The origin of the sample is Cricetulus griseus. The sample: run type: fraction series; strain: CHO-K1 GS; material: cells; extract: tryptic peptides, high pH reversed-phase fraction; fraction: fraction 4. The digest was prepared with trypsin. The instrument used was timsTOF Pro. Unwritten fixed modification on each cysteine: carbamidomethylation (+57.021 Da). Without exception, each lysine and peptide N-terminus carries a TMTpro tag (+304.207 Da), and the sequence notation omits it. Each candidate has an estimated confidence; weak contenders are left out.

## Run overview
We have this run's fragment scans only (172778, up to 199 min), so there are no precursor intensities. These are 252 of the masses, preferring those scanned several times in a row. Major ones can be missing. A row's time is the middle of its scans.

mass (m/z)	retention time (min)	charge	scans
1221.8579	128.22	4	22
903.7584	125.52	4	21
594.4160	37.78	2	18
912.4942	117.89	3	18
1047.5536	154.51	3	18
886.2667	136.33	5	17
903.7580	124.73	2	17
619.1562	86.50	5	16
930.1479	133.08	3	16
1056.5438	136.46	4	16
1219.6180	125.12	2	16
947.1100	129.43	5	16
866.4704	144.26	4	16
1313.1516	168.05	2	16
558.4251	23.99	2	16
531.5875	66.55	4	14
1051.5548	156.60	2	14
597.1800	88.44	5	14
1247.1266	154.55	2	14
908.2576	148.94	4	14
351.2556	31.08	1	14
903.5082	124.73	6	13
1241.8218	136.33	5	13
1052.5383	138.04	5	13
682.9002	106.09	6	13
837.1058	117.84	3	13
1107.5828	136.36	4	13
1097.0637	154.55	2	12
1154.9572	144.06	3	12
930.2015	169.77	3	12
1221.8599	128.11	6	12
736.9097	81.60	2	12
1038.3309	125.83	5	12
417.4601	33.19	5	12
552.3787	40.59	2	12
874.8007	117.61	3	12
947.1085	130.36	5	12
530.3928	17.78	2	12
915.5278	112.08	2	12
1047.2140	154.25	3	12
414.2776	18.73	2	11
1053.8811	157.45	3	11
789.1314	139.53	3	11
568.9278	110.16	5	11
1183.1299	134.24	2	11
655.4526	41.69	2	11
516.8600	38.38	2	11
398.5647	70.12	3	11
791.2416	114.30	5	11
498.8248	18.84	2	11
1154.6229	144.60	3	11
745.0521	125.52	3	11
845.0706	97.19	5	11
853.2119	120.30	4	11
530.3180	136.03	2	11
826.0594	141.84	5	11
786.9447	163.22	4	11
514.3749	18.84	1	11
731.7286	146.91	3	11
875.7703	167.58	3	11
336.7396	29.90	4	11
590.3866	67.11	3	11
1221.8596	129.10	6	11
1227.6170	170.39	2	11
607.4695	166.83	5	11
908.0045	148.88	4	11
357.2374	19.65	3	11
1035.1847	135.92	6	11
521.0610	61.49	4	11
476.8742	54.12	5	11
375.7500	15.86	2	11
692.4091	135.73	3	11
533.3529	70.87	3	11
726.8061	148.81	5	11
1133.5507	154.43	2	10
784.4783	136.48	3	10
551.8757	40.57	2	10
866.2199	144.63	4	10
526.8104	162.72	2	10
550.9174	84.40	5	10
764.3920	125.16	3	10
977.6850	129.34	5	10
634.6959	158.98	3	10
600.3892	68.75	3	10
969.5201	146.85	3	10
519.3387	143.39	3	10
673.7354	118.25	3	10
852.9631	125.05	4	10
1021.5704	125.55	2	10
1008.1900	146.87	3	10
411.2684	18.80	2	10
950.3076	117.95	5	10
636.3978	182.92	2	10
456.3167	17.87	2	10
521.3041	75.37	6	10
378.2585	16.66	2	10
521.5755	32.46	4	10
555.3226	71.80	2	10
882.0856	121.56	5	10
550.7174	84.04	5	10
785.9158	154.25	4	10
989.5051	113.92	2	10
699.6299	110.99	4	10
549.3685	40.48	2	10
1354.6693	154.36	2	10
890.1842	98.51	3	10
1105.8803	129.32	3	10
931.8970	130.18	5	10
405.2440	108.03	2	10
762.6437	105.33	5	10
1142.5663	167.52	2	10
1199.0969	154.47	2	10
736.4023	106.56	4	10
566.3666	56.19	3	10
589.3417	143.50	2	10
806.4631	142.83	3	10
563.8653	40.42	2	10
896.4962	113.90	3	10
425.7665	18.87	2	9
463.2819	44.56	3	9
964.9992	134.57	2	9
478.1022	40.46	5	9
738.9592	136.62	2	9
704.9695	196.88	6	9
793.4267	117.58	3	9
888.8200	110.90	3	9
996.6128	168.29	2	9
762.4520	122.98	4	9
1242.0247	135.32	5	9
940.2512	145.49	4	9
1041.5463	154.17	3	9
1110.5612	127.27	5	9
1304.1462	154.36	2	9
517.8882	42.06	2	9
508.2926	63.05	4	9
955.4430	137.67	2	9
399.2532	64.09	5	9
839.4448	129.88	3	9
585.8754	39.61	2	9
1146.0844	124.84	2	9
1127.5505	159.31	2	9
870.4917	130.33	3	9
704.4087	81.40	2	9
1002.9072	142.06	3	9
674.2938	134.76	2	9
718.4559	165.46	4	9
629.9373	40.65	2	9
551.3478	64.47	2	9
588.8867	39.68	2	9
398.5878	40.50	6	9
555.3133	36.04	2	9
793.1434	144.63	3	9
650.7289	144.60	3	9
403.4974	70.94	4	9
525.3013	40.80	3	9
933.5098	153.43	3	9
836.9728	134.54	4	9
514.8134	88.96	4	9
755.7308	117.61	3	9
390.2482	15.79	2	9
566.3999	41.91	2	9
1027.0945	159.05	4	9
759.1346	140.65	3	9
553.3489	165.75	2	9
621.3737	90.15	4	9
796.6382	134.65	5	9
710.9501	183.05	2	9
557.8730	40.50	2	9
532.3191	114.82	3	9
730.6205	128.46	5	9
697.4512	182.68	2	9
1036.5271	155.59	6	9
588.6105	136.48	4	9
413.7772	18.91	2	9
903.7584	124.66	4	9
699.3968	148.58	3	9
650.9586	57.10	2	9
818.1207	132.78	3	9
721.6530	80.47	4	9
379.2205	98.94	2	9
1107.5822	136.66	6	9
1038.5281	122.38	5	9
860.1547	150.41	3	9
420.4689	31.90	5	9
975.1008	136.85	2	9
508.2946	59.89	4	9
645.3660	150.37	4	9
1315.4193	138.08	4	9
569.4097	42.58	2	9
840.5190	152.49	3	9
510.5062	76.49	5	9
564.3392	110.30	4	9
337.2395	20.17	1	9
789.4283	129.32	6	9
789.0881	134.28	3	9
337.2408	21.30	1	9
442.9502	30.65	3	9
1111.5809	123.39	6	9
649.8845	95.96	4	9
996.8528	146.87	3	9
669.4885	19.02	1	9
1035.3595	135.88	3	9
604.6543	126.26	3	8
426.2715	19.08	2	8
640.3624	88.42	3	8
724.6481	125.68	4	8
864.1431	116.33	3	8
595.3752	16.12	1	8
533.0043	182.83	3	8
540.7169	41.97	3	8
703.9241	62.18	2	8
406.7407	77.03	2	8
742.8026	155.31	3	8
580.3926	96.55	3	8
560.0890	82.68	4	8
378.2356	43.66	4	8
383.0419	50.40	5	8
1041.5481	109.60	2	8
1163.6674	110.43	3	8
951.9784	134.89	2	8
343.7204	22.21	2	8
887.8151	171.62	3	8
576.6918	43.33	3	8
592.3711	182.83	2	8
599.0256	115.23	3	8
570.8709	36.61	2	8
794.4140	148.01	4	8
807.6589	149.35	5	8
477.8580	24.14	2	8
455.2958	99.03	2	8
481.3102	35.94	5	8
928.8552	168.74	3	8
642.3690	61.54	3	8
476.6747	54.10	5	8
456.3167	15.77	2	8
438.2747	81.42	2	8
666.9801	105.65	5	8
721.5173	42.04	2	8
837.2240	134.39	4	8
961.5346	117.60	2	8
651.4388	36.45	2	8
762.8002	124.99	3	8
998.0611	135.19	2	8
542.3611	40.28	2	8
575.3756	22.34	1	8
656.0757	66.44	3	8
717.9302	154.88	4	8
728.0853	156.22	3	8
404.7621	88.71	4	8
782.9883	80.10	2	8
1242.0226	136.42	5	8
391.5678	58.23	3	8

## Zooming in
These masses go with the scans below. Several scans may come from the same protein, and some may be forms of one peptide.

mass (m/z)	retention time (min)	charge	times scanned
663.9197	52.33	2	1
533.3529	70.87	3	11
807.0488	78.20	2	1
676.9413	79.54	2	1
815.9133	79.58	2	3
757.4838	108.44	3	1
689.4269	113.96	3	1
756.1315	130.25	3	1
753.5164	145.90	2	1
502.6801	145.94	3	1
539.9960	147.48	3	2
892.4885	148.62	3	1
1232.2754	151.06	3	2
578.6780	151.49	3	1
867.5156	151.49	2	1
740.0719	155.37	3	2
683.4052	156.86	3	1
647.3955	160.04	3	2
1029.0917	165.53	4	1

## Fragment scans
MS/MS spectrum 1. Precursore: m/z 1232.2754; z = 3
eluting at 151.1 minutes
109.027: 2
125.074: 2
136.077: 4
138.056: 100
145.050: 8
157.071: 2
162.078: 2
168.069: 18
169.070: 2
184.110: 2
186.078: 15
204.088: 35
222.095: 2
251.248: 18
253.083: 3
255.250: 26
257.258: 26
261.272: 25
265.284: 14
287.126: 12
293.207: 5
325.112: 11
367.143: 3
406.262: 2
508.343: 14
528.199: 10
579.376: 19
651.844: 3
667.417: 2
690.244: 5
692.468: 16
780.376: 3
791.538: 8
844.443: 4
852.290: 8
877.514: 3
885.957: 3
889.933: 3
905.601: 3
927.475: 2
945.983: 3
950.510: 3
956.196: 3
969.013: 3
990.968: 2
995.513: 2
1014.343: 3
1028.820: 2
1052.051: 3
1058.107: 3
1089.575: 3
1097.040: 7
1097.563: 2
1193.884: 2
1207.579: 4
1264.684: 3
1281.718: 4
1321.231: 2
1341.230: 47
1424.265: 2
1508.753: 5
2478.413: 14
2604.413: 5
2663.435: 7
Rank 1: TLFPNYFN[Glycan:HexNAc2Hex5]GSEIVIAGK - 90%
Protein: Inter-alpha-trypsin inhibitor heavy chain H5 isoform X2 (Itih5, A0A8C2LCJ3)
Fragment annotation:
y2 508.34
y3 579.38
y4 692.47
y5 791.54
b1 406.26
b5 877.51
HexNAc fragment oxonium 138.06
HexNAc-H2O oxonium 186.08
HexNAc oxonium 204.09
Hex2HexNAc oxonium 528.20
Y1²⁺ 1341.23
Y0 2478.41
Imm-Y 136.08

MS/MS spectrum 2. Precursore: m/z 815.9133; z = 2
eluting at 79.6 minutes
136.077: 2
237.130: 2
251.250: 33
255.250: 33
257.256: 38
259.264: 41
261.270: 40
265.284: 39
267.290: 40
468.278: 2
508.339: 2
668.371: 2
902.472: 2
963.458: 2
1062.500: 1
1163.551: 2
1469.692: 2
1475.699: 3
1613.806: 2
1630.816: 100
Rank 1: YTCSFCGK - 90%
Protein: Large ribosomal subunit protein eL43 (Rpl37a, G3H3Z5)
Fragment annotation:
y2 508.34
y3 668.37
y5 902.47
y6 1062.50
y7 1163.55
b1 468.28
b5 963.46
parent 1630.82
Imm-Y 136.08

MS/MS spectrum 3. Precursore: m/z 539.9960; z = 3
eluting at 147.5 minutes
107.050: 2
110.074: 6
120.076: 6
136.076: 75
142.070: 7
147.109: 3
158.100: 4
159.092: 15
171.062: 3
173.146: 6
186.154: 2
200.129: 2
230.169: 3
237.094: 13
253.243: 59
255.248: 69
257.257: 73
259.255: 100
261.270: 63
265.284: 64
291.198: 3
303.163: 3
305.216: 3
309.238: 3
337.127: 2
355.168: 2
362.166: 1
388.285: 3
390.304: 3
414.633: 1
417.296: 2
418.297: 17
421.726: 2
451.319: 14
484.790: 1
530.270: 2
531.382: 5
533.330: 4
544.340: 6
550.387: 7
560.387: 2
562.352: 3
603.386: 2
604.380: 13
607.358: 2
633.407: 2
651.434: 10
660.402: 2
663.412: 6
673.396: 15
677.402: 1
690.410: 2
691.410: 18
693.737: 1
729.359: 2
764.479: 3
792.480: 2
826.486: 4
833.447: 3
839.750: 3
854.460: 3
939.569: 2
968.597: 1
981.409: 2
Rank 1: LWSYLTVK - 99%
Protein: Inter-alpha-trypsin inhibitor heavy chain H5 isoform X2 (Itih5, A0A8C2LCJ3)
Fragment annotation:
y1 451.32
y2 550.39
y3 651.43
b1 418.30
b2 604.38
b3 691.41
b3-H2O 673.40
a1 390.30
a3 663.41
Imm-Y 136.08
Imm-W 159.09
cleaved tag 305.22

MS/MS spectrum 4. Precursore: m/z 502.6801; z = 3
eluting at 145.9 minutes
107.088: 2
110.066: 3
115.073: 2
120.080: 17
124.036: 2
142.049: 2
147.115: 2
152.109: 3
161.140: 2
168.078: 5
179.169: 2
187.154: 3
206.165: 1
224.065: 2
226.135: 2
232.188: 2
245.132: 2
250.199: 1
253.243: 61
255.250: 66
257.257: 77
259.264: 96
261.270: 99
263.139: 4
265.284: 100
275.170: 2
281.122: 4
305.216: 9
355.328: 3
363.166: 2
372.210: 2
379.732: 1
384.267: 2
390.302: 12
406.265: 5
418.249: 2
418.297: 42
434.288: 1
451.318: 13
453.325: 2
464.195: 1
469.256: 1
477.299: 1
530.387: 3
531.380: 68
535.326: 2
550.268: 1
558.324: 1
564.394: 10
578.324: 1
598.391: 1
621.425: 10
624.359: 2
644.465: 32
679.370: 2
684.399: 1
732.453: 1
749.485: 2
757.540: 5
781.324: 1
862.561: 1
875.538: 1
Rank 1: ILILQGLK - 99%
Protein: WD repeat-containing protein 3 (Wdr3, A0A061IKB4)
Fragment annotation:
y1 451.32
y2 564.39
y3 621.43
y4 749.49
y5 862.56
b1 418.30
b2 531.38
b3 644.47
b4 757.54
y1-NH3 434.29
y4-NH3 732.45
a1 390.30

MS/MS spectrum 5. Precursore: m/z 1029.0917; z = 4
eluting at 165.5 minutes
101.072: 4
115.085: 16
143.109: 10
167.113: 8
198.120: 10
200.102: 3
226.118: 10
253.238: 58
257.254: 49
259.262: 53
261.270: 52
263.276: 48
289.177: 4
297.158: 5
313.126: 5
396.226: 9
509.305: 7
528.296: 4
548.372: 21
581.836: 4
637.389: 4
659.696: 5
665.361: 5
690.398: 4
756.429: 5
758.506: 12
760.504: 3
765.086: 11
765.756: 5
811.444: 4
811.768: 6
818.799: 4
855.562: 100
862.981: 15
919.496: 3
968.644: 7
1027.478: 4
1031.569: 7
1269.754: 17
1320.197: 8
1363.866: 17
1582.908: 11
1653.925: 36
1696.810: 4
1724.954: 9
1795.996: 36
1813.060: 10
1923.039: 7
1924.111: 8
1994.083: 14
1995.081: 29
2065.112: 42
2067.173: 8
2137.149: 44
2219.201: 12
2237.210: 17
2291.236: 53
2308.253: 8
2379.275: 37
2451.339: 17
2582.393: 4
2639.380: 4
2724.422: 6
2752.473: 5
Rank 1: EQTIGDIQVLNGYFVHYFAPKDLPPLPK isolated at M+1 - 35% or EQTIGDIQVLN[Deamidated]GYFVHYFAPKDLPPLPK - 5%
Protein: Inter-alpha-trypsin inhibitor heavy chain H5 isoform X2 (Itih5, A0A8C2LCJ3), if the peptide is right
Fragment annotation under the best match:
y2 548.37
y4 758.51
y5 855.56
y6 968.64
y22²⁺ 1582.91
Imm-Q 101.07

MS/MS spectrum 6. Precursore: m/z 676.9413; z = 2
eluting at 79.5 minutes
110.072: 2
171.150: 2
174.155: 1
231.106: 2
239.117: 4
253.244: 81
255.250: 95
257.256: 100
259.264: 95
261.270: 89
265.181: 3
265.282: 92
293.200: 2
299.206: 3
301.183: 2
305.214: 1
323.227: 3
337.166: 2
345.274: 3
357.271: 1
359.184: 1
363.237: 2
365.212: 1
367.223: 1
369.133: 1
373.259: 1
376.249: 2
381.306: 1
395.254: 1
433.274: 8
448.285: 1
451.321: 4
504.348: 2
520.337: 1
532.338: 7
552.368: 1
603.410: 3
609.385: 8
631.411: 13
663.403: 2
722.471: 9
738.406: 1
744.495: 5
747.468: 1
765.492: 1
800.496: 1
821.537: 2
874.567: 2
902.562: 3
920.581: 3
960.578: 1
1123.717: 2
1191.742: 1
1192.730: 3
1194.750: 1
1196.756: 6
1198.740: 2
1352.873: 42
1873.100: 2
Rank 1: QVVIGTK - 90%
Protein: WD repeat-containing protein 3 (Wdr3, A0A061IKB4)
Fragment annotation:
y1 451.32
y2 552.37
y3 609.39
y4 722.47
y5 821.54
b1 433.27
b2 532.34
b3 631.41
b4 744.50
b6 902.56
a2 504.35
a3 603.41
a6 874.57
parent 1352.87
cleaved tag 305.21

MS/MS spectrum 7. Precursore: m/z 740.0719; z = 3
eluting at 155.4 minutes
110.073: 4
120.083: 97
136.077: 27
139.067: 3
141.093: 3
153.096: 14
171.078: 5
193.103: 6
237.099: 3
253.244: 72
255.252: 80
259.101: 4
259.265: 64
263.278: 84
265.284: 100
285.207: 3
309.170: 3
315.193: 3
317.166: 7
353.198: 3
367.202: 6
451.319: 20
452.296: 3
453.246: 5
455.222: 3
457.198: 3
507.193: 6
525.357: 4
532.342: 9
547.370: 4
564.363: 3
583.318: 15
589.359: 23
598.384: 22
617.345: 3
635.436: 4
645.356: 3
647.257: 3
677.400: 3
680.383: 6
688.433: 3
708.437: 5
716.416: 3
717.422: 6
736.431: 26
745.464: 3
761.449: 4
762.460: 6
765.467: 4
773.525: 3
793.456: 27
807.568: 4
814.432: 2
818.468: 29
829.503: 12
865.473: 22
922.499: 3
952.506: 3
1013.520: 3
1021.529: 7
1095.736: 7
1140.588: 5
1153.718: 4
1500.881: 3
Rank 1: VQGFESSTFLGYFK - 99%
Protein: Gelsolin (H671_6g15713, A0A061HXN7)
Fragment annotation:
y1 451.32
y2 598.38
y3 761.45
y4 818.47
b2 532.34
b3 589.36
b4 736.43
b5 865.47
b6 952.51
b8 1140.59
b7-H2O 1021.53
a4 708.44
Imm-F 120.08
Imm-Y 136.08

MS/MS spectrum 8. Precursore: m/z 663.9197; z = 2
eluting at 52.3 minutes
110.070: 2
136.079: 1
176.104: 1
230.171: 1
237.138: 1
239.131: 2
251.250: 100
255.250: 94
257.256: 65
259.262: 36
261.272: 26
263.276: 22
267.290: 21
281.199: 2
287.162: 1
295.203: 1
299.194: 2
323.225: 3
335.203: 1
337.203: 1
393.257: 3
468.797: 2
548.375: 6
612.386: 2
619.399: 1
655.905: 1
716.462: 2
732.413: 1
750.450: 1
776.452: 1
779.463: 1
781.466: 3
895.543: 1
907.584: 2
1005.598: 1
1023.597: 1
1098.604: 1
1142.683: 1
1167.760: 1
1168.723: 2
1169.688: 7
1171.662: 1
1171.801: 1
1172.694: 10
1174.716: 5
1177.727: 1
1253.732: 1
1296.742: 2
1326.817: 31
Rank 1: no reliable match

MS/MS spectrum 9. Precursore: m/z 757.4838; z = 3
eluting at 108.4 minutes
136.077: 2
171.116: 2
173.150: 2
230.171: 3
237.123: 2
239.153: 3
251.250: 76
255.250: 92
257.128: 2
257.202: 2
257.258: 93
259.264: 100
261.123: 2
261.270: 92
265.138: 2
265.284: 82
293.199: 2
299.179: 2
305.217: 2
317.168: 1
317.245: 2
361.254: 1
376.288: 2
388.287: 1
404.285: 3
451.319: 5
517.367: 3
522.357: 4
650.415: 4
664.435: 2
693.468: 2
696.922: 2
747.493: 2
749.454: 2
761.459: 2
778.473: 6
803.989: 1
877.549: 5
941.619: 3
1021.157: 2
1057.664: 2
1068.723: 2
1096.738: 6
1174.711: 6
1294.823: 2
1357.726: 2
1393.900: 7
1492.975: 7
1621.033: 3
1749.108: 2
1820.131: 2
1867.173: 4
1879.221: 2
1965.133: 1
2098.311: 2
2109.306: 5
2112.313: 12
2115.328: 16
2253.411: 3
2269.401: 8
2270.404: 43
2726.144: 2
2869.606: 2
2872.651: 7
Rank 1: VIFKPTVVQQAK - 90%
Protein: Inter-alpha-trypsin inhibitor heavy chain H5 isoform X2 (Itih5, A0A8C2LCJ3)
Fragment annotation:
y1 451.32
y2 522.36
y3 650.42
y4 778.47
y5 877.55
y8 1174.71
y11 1867.17
b1 404.29
b2 517.37
b3 664.44
b4 1096.74
b7 1393.90
b8 1492.98
b9 1621.03
b11 1820.13
a1 376.29
cleaved tag 305.22

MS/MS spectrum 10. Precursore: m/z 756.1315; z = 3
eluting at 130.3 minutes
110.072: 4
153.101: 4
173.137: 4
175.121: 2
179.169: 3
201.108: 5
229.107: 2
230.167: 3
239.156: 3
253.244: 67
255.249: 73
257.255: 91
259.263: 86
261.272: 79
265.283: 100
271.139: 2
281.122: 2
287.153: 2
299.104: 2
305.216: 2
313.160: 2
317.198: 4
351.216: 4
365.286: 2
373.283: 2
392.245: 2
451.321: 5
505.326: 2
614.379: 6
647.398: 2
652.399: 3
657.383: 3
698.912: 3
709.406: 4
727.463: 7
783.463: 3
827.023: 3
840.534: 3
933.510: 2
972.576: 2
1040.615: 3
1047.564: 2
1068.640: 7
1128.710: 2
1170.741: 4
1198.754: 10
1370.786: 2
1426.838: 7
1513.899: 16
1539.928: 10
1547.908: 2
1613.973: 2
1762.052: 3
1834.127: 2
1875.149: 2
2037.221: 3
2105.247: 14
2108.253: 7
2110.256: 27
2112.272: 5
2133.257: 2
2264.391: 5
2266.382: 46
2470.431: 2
Rank 1: SLFGGKPMIIYK - 90%
Protein: Gelsolin (H671_6g15713, A0A061HXN7)
Fragment annotation:
y1 451.32
y2 614.38
y3 727.46
y6 1068.64
y10 1762.05
y11 1875.15
b1 392.25
b2 505.33
b3 652.40
b6 1198.75
b8 1426.84
b9 1539.93
a6 1170.74
parent 2266.38
cleaved tag 305.22

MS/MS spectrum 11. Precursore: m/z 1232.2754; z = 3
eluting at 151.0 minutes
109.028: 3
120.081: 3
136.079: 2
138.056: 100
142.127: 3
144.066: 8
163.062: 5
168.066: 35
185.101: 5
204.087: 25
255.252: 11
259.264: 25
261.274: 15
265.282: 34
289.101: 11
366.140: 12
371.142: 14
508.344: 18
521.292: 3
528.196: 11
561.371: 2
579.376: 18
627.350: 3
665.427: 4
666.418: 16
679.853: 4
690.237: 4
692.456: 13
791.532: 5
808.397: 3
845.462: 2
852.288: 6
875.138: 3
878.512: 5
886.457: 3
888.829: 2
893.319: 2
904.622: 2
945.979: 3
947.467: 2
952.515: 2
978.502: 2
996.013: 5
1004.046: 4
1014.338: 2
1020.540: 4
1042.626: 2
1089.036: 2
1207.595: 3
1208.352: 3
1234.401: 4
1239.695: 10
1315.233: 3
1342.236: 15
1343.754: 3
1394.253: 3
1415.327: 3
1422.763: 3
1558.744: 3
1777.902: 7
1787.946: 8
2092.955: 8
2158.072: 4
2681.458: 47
Rank 1: TLFPNYFN[Glycan:HexNAc2Hex5]GSEIVIAGK - 90%
Protein: Inter-alpha-trypsin inhibitor heavy chain H5 isoform X2 (Itih5, A0A8C2LCJ3)
Fragment annotation:
y2 508.34
y3 579.38
y4 692.46
y5 791.53
y6 904.62
b3 666.42
y3-H2O 561.37
HexNAc fragment oxonium 138.06
HexNAc fragment oxonium 144.07
HexNAc-2H2O oxonium 168.07
HexNAc oxonium 204.09
HexHexNAc oxonium 366.14
Hex2HexNAc oxonium 528.20
Y0²⁺ 1239.70
Y1 2681.46
Imm-F 120.08

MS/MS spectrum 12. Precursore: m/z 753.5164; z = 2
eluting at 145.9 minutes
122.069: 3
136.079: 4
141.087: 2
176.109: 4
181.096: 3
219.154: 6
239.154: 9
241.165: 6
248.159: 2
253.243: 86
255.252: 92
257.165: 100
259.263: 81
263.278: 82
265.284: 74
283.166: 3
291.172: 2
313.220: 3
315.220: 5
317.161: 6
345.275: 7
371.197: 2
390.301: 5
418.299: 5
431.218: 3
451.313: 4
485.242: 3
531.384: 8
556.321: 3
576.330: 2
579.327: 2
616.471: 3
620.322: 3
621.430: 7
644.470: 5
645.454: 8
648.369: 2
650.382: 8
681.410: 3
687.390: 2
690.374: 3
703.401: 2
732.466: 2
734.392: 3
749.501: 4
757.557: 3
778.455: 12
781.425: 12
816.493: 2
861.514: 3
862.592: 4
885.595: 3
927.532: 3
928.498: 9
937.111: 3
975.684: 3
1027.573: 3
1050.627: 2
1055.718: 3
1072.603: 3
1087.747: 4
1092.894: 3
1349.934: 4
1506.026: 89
Same neutral mass as scan 4, in a different charge state and at about the same time. The peaks in common include that scan's b1, b2, b3, b4, y1 and y3.
Rank 1: ILILQGLK - 90%
Protein: WD repeat-containing protein 3 (Wdr3, A0A061IKB4)
Fragment annotation:
y1 451.31
y3 621.43
b1 418.30
b2 531.38
b3 644.47
b4 757.56
b5 885.60
b7 1055.72
y4-NH3 732.47
a1 390.30
a3 616.47
parent 1506.03

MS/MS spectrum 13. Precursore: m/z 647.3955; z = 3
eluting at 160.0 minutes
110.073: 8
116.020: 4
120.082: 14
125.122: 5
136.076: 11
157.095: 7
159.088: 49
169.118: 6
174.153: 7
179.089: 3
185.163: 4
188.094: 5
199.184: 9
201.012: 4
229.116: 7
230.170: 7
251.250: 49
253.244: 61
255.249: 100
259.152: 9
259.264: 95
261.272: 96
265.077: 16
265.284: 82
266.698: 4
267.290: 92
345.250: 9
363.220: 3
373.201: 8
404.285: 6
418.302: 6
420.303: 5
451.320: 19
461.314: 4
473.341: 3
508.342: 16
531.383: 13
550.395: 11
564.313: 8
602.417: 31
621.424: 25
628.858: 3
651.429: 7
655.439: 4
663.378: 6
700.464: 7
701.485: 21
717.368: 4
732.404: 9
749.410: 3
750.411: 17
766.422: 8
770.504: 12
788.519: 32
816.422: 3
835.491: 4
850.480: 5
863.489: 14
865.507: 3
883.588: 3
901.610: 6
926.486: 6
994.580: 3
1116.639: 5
Rank 1: LLAVSLLDCTVK - 99%
Protein: WD repeat-containing protein 3 (Wdr3, A0A061IKB4)
Fragment annotation:
y1 451.32
y2 550.40
y3 651.43
y5 926.49
b1 418.30
b2 531.38
b3 602.42
b4 701.49
b5 788.52
b6 901.61
b5-H2O 770.50
b6-H2O 883.59

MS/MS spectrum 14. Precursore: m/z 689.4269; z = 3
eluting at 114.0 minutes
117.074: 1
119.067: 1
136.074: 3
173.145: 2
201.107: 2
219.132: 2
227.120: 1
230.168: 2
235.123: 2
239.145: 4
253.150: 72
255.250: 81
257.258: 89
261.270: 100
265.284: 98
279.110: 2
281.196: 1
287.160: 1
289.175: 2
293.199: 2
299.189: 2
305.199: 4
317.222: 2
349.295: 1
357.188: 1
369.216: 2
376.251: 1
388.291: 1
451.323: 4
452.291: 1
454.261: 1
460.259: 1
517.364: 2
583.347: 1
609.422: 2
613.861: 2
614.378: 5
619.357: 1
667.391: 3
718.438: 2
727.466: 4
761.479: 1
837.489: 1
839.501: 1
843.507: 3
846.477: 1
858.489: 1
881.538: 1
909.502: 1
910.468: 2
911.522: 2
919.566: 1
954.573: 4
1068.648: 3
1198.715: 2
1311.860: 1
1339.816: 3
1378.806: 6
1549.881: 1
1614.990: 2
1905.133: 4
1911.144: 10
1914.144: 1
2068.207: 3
Compared with scan 10, the neutral mass is about 200.11 Da lighter. Recurring here: that scan's y1, y2, y3 and y6. Shifted by that mass: that scan's b3 to 452.29 (b1 here), b9 to 1339.82 (b7 here).
Rank 1: FGGKPMIIYK - 75%
Protein: Gelsolin (H671_6g15713, A0A061HXN7), if the peptide is right
Fragment annotation:
y1 451.32
y2 614.38
y3 727.47
y6 1068.65
y9 1614.99
b1 452.29
b6²⁺ 613.86
b7 1339.82
y5-NH3 954.57
b8-NH3²⁺ 718.44
Imm-Y 136.07

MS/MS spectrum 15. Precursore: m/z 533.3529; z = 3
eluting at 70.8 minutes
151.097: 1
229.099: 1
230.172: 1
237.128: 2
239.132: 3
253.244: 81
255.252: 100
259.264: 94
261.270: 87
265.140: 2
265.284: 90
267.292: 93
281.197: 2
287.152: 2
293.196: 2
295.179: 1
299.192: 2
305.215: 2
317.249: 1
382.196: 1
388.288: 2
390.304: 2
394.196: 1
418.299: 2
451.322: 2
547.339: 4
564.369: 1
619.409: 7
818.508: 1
Rank 1: no confident match

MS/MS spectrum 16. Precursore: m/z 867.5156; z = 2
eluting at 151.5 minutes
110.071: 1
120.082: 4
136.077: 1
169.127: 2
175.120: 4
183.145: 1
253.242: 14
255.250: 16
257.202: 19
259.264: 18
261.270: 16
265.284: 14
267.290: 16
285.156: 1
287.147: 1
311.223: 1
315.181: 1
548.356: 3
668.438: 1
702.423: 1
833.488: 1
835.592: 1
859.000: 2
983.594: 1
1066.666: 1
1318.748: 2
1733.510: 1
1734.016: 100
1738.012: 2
Rank 1: IAQNGILGDFIIR - 90%
Protein: Inter-alpha-trypsin inhibitor heavy chain H5 isoform X2 (Itih5, A0A8C2LCJ3)
Fragment annotation:
y1 175.12
y4 548.36
y7 833.49
parent-NH3²⁺ 859.00
parent 1734.02
Imm-F 120.08

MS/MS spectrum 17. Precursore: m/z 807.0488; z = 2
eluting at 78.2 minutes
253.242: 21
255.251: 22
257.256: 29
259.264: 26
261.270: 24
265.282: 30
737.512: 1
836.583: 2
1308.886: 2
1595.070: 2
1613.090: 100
Rank 1: KVGIVGK - 90%
Protein: Large ribosomal subunit protein eL43 (Rpl37a, G3H3Z5)
Fragment annotation:
b1 737.51
b2 836.58
parent 1613.09

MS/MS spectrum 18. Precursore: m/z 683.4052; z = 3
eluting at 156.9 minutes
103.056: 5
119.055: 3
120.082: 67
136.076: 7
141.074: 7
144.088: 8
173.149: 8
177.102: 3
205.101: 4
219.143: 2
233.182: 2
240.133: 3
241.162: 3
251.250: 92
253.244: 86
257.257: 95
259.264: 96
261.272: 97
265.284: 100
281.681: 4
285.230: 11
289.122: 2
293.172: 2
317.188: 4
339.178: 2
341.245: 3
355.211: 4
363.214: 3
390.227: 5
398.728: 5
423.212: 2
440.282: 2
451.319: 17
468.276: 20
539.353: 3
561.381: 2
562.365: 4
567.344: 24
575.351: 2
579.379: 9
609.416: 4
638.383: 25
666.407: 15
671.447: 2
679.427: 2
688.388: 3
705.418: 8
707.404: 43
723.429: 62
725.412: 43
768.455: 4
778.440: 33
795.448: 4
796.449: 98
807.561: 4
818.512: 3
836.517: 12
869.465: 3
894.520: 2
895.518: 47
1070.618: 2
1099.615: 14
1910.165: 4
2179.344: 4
Rank 1: YVASAVFGLIGSQK - 99%
Protein: WD repeat-containing protein 3 (Wdr3, A0A061IKB4)
Fragment annotation:
y1 451.32
y2 579.38
y3 666.41
y4 723.43
y5 836.52
b1 468.28
b2 567.34
b3 638.38
b4 725.41
b5 796.45
b6 895.52
b8 1099.62
y2-NH3²⁺ 281.68
y4-H2O 705.42
b4-H2O 707.40
b5-H2O 778.44
a1 440.28
a2 539.35
a5 768.46
Imm-F 120.08
Imm-Y 136.08

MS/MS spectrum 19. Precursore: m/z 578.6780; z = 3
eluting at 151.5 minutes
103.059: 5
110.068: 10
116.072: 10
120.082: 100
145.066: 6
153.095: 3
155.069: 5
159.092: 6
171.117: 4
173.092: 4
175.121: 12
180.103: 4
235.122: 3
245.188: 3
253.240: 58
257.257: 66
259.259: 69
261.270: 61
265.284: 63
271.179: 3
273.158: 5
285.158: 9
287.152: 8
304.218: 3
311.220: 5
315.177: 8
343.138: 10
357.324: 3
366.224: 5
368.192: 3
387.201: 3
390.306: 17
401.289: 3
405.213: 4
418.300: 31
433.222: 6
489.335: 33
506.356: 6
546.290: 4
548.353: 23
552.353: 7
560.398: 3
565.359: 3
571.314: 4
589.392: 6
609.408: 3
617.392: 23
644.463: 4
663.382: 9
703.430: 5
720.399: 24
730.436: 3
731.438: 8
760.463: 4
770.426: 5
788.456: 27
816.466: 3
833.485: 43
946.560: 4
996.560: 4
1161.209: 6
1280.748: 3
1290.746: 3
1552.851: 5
Same neutral mass as scan 16, at another charge and at about the same time. The peaks in common include scan 16's y1, y4 and y7.
Rank 1: IAQNGILGDFIIR - 99%
Protein: Inter-alpha-trypsin inhibitor heavy chain H5 isoform X2 (Itih5, A0A8C2LCJ3)
Fragment annotation:
y1 175.12
y3 401.29
y4 548.35
y5 663.38
y6 720.40
y7 833.49
y8 946.56
b1 418.30
b2 489.34
b3 617.39
b4 731.44
b5 788.46
y2-NH3 271.18
y7-NH3 816.47
a1 390.31
a3 589.39
a5 760.46
Imm-F 120.08

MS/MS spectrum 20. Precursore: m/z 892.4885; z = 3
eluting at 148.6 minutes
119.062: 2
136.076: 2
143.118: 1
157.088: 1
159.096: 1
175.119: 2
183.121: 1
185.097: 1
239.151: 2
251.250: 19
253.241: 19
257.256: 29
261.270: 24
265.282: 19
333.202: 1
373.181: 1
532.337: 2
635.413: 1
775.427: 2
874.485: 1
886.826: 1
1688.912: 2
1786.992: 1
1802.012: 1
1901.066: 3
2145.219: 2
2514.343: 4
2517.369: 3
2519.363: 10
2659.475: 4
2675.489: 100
Rank 1: QVQDVIGFNMAGLDYLKR - 90%
Protein: WD repeat-containing protein 3 (Wdr3, A0A061IKB4)
Fragment annotation:
y1 175.12
y12 1688.91
y14 1901.07
b2 532.34
b4 775.43
parent-NH3³⁺ 886.83
parent 2675.49
Imm-Y 136.08

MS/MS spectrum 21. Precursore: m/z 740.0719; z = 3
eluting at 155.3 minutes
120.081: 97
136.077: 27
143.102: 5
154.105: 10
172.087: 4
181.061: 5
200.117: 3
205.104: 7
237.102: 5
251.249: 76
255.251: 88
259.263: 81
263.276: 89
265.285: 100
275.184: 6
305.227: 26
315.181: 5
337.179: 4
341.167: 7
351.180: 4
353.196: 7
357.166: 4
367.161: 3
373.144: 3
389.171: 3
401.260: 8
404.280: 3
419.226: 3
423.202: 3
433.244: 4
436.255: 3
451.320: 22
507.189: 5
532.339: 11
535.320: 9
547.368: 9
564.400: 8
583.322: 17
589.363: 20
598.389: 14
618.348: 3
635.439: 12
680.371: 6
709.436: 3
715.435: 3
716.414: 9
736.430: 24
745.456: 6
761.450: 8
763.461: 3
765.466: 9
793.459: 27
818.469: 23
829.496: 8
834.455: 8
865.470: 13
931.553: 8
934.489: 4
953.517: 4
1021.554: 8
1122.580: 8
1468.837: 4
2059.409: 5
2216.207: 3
The same precursor as scan 7 and at about the same time. Shared peaks include that scan's b2, b3, b4, b5, y1, y2, y3 and y4.
Rank 1: VQGFESSTFLGYFK - 99%
Protein: Gelsolin (H671_6g15713, A0A061HXN7)
Fragment annotation:
y1 451.32
y2 598.39
y3 761.45
y4 818.47
y5 931.55
b1 404.28
b2 532.34
b3 589.36
b4 736.43
b5 865.47
b6-H2O 934.49
b8-H2O 1122.58
internal TFLG 419.23
Imm-F 120.08
Imm-Y 136.08

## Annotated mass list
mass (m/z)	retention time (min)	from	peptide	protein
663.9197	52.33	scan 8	unlabelled	-
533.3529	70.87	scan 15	unlabelled	-
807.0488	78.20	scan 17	KVGIVGK	Rpl37a
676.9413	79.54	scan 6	QVVIGTK	Wdr3
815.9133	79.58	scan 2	YTCSFCGK	Rpl37a
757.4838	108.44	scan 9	VIFKPTVVQQAK	Itih5
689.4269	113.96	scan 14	FGGKPMIIYK (uncertain)	Gelsolin (A0A061HXN7), if the peptide is right
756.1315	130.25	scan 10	SLFGGKPMIIYK	Gelsolin (A0A061HXN7)
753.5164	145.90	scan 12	ILILQGLK	Wdr3
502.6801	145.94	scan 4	ILILQGLK	Wdr3
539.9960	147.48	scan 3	LWSYLTVK	Itih5
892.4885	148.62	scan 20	QVQDVIGFNMAGLDYLKR	Wdr3
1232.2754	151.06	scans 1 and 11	TLFPNYFN[Glycan:HexNAc2Hex5]GSEIVIAGK	Itih5
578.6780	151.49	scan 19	IAQNGILGDFIIR	Itih5
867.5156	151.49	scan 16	IAQNGILGDFIIR	Itih5
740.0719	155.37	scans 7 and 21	VQGFESSTFLGYFK	Gelsolin (A0A061HXN7)
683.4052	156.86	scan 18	YVASAVFGLIGSQK	Wdr3
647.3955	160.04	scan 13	LLAVSLLDCTVK	Wdr3
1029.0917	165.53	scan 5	EQTIGDIQVLNGYFVHYFAPKDLPPLPK isolated at M+1 (only a guess)	Itih5, if the peptide is right

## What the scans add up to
- Scans 1, 3, 9, 11, 16 and 19: 4 peptides of Inter-alpha-trypsin inhibitor heavy chain H5 isoform X2 (Itih5, A0A8C2LCJ3). These scans cover residues 237-261, 501-517 and 576-583 of its 952 residues. Scan 5 may belong here too.
- Scans 2 and 17: 2 peptides of Large ribosomal subunit protein eL43 (Rpl37a, G3H3Z5). These scans cover residues 7-13 and 37-44 of its 92 residues.
- Scans 4, 6, 12, 13, 18 and 20: 5 peptides of WD repeat-containing protein 3 (Wdr3, A0A061IKB4). These scans cover residues 10-23, 58-65, 466-472, 561-572 and 888-905 of its 941 residues.
- Scans 7, 10 and 21: 2 peptides of Gelsolin (H671_6g15713, A0A061HXN7). These scans cover residues 145-158 and 533-544 of its 778 residues. Scan 14 may belong here too.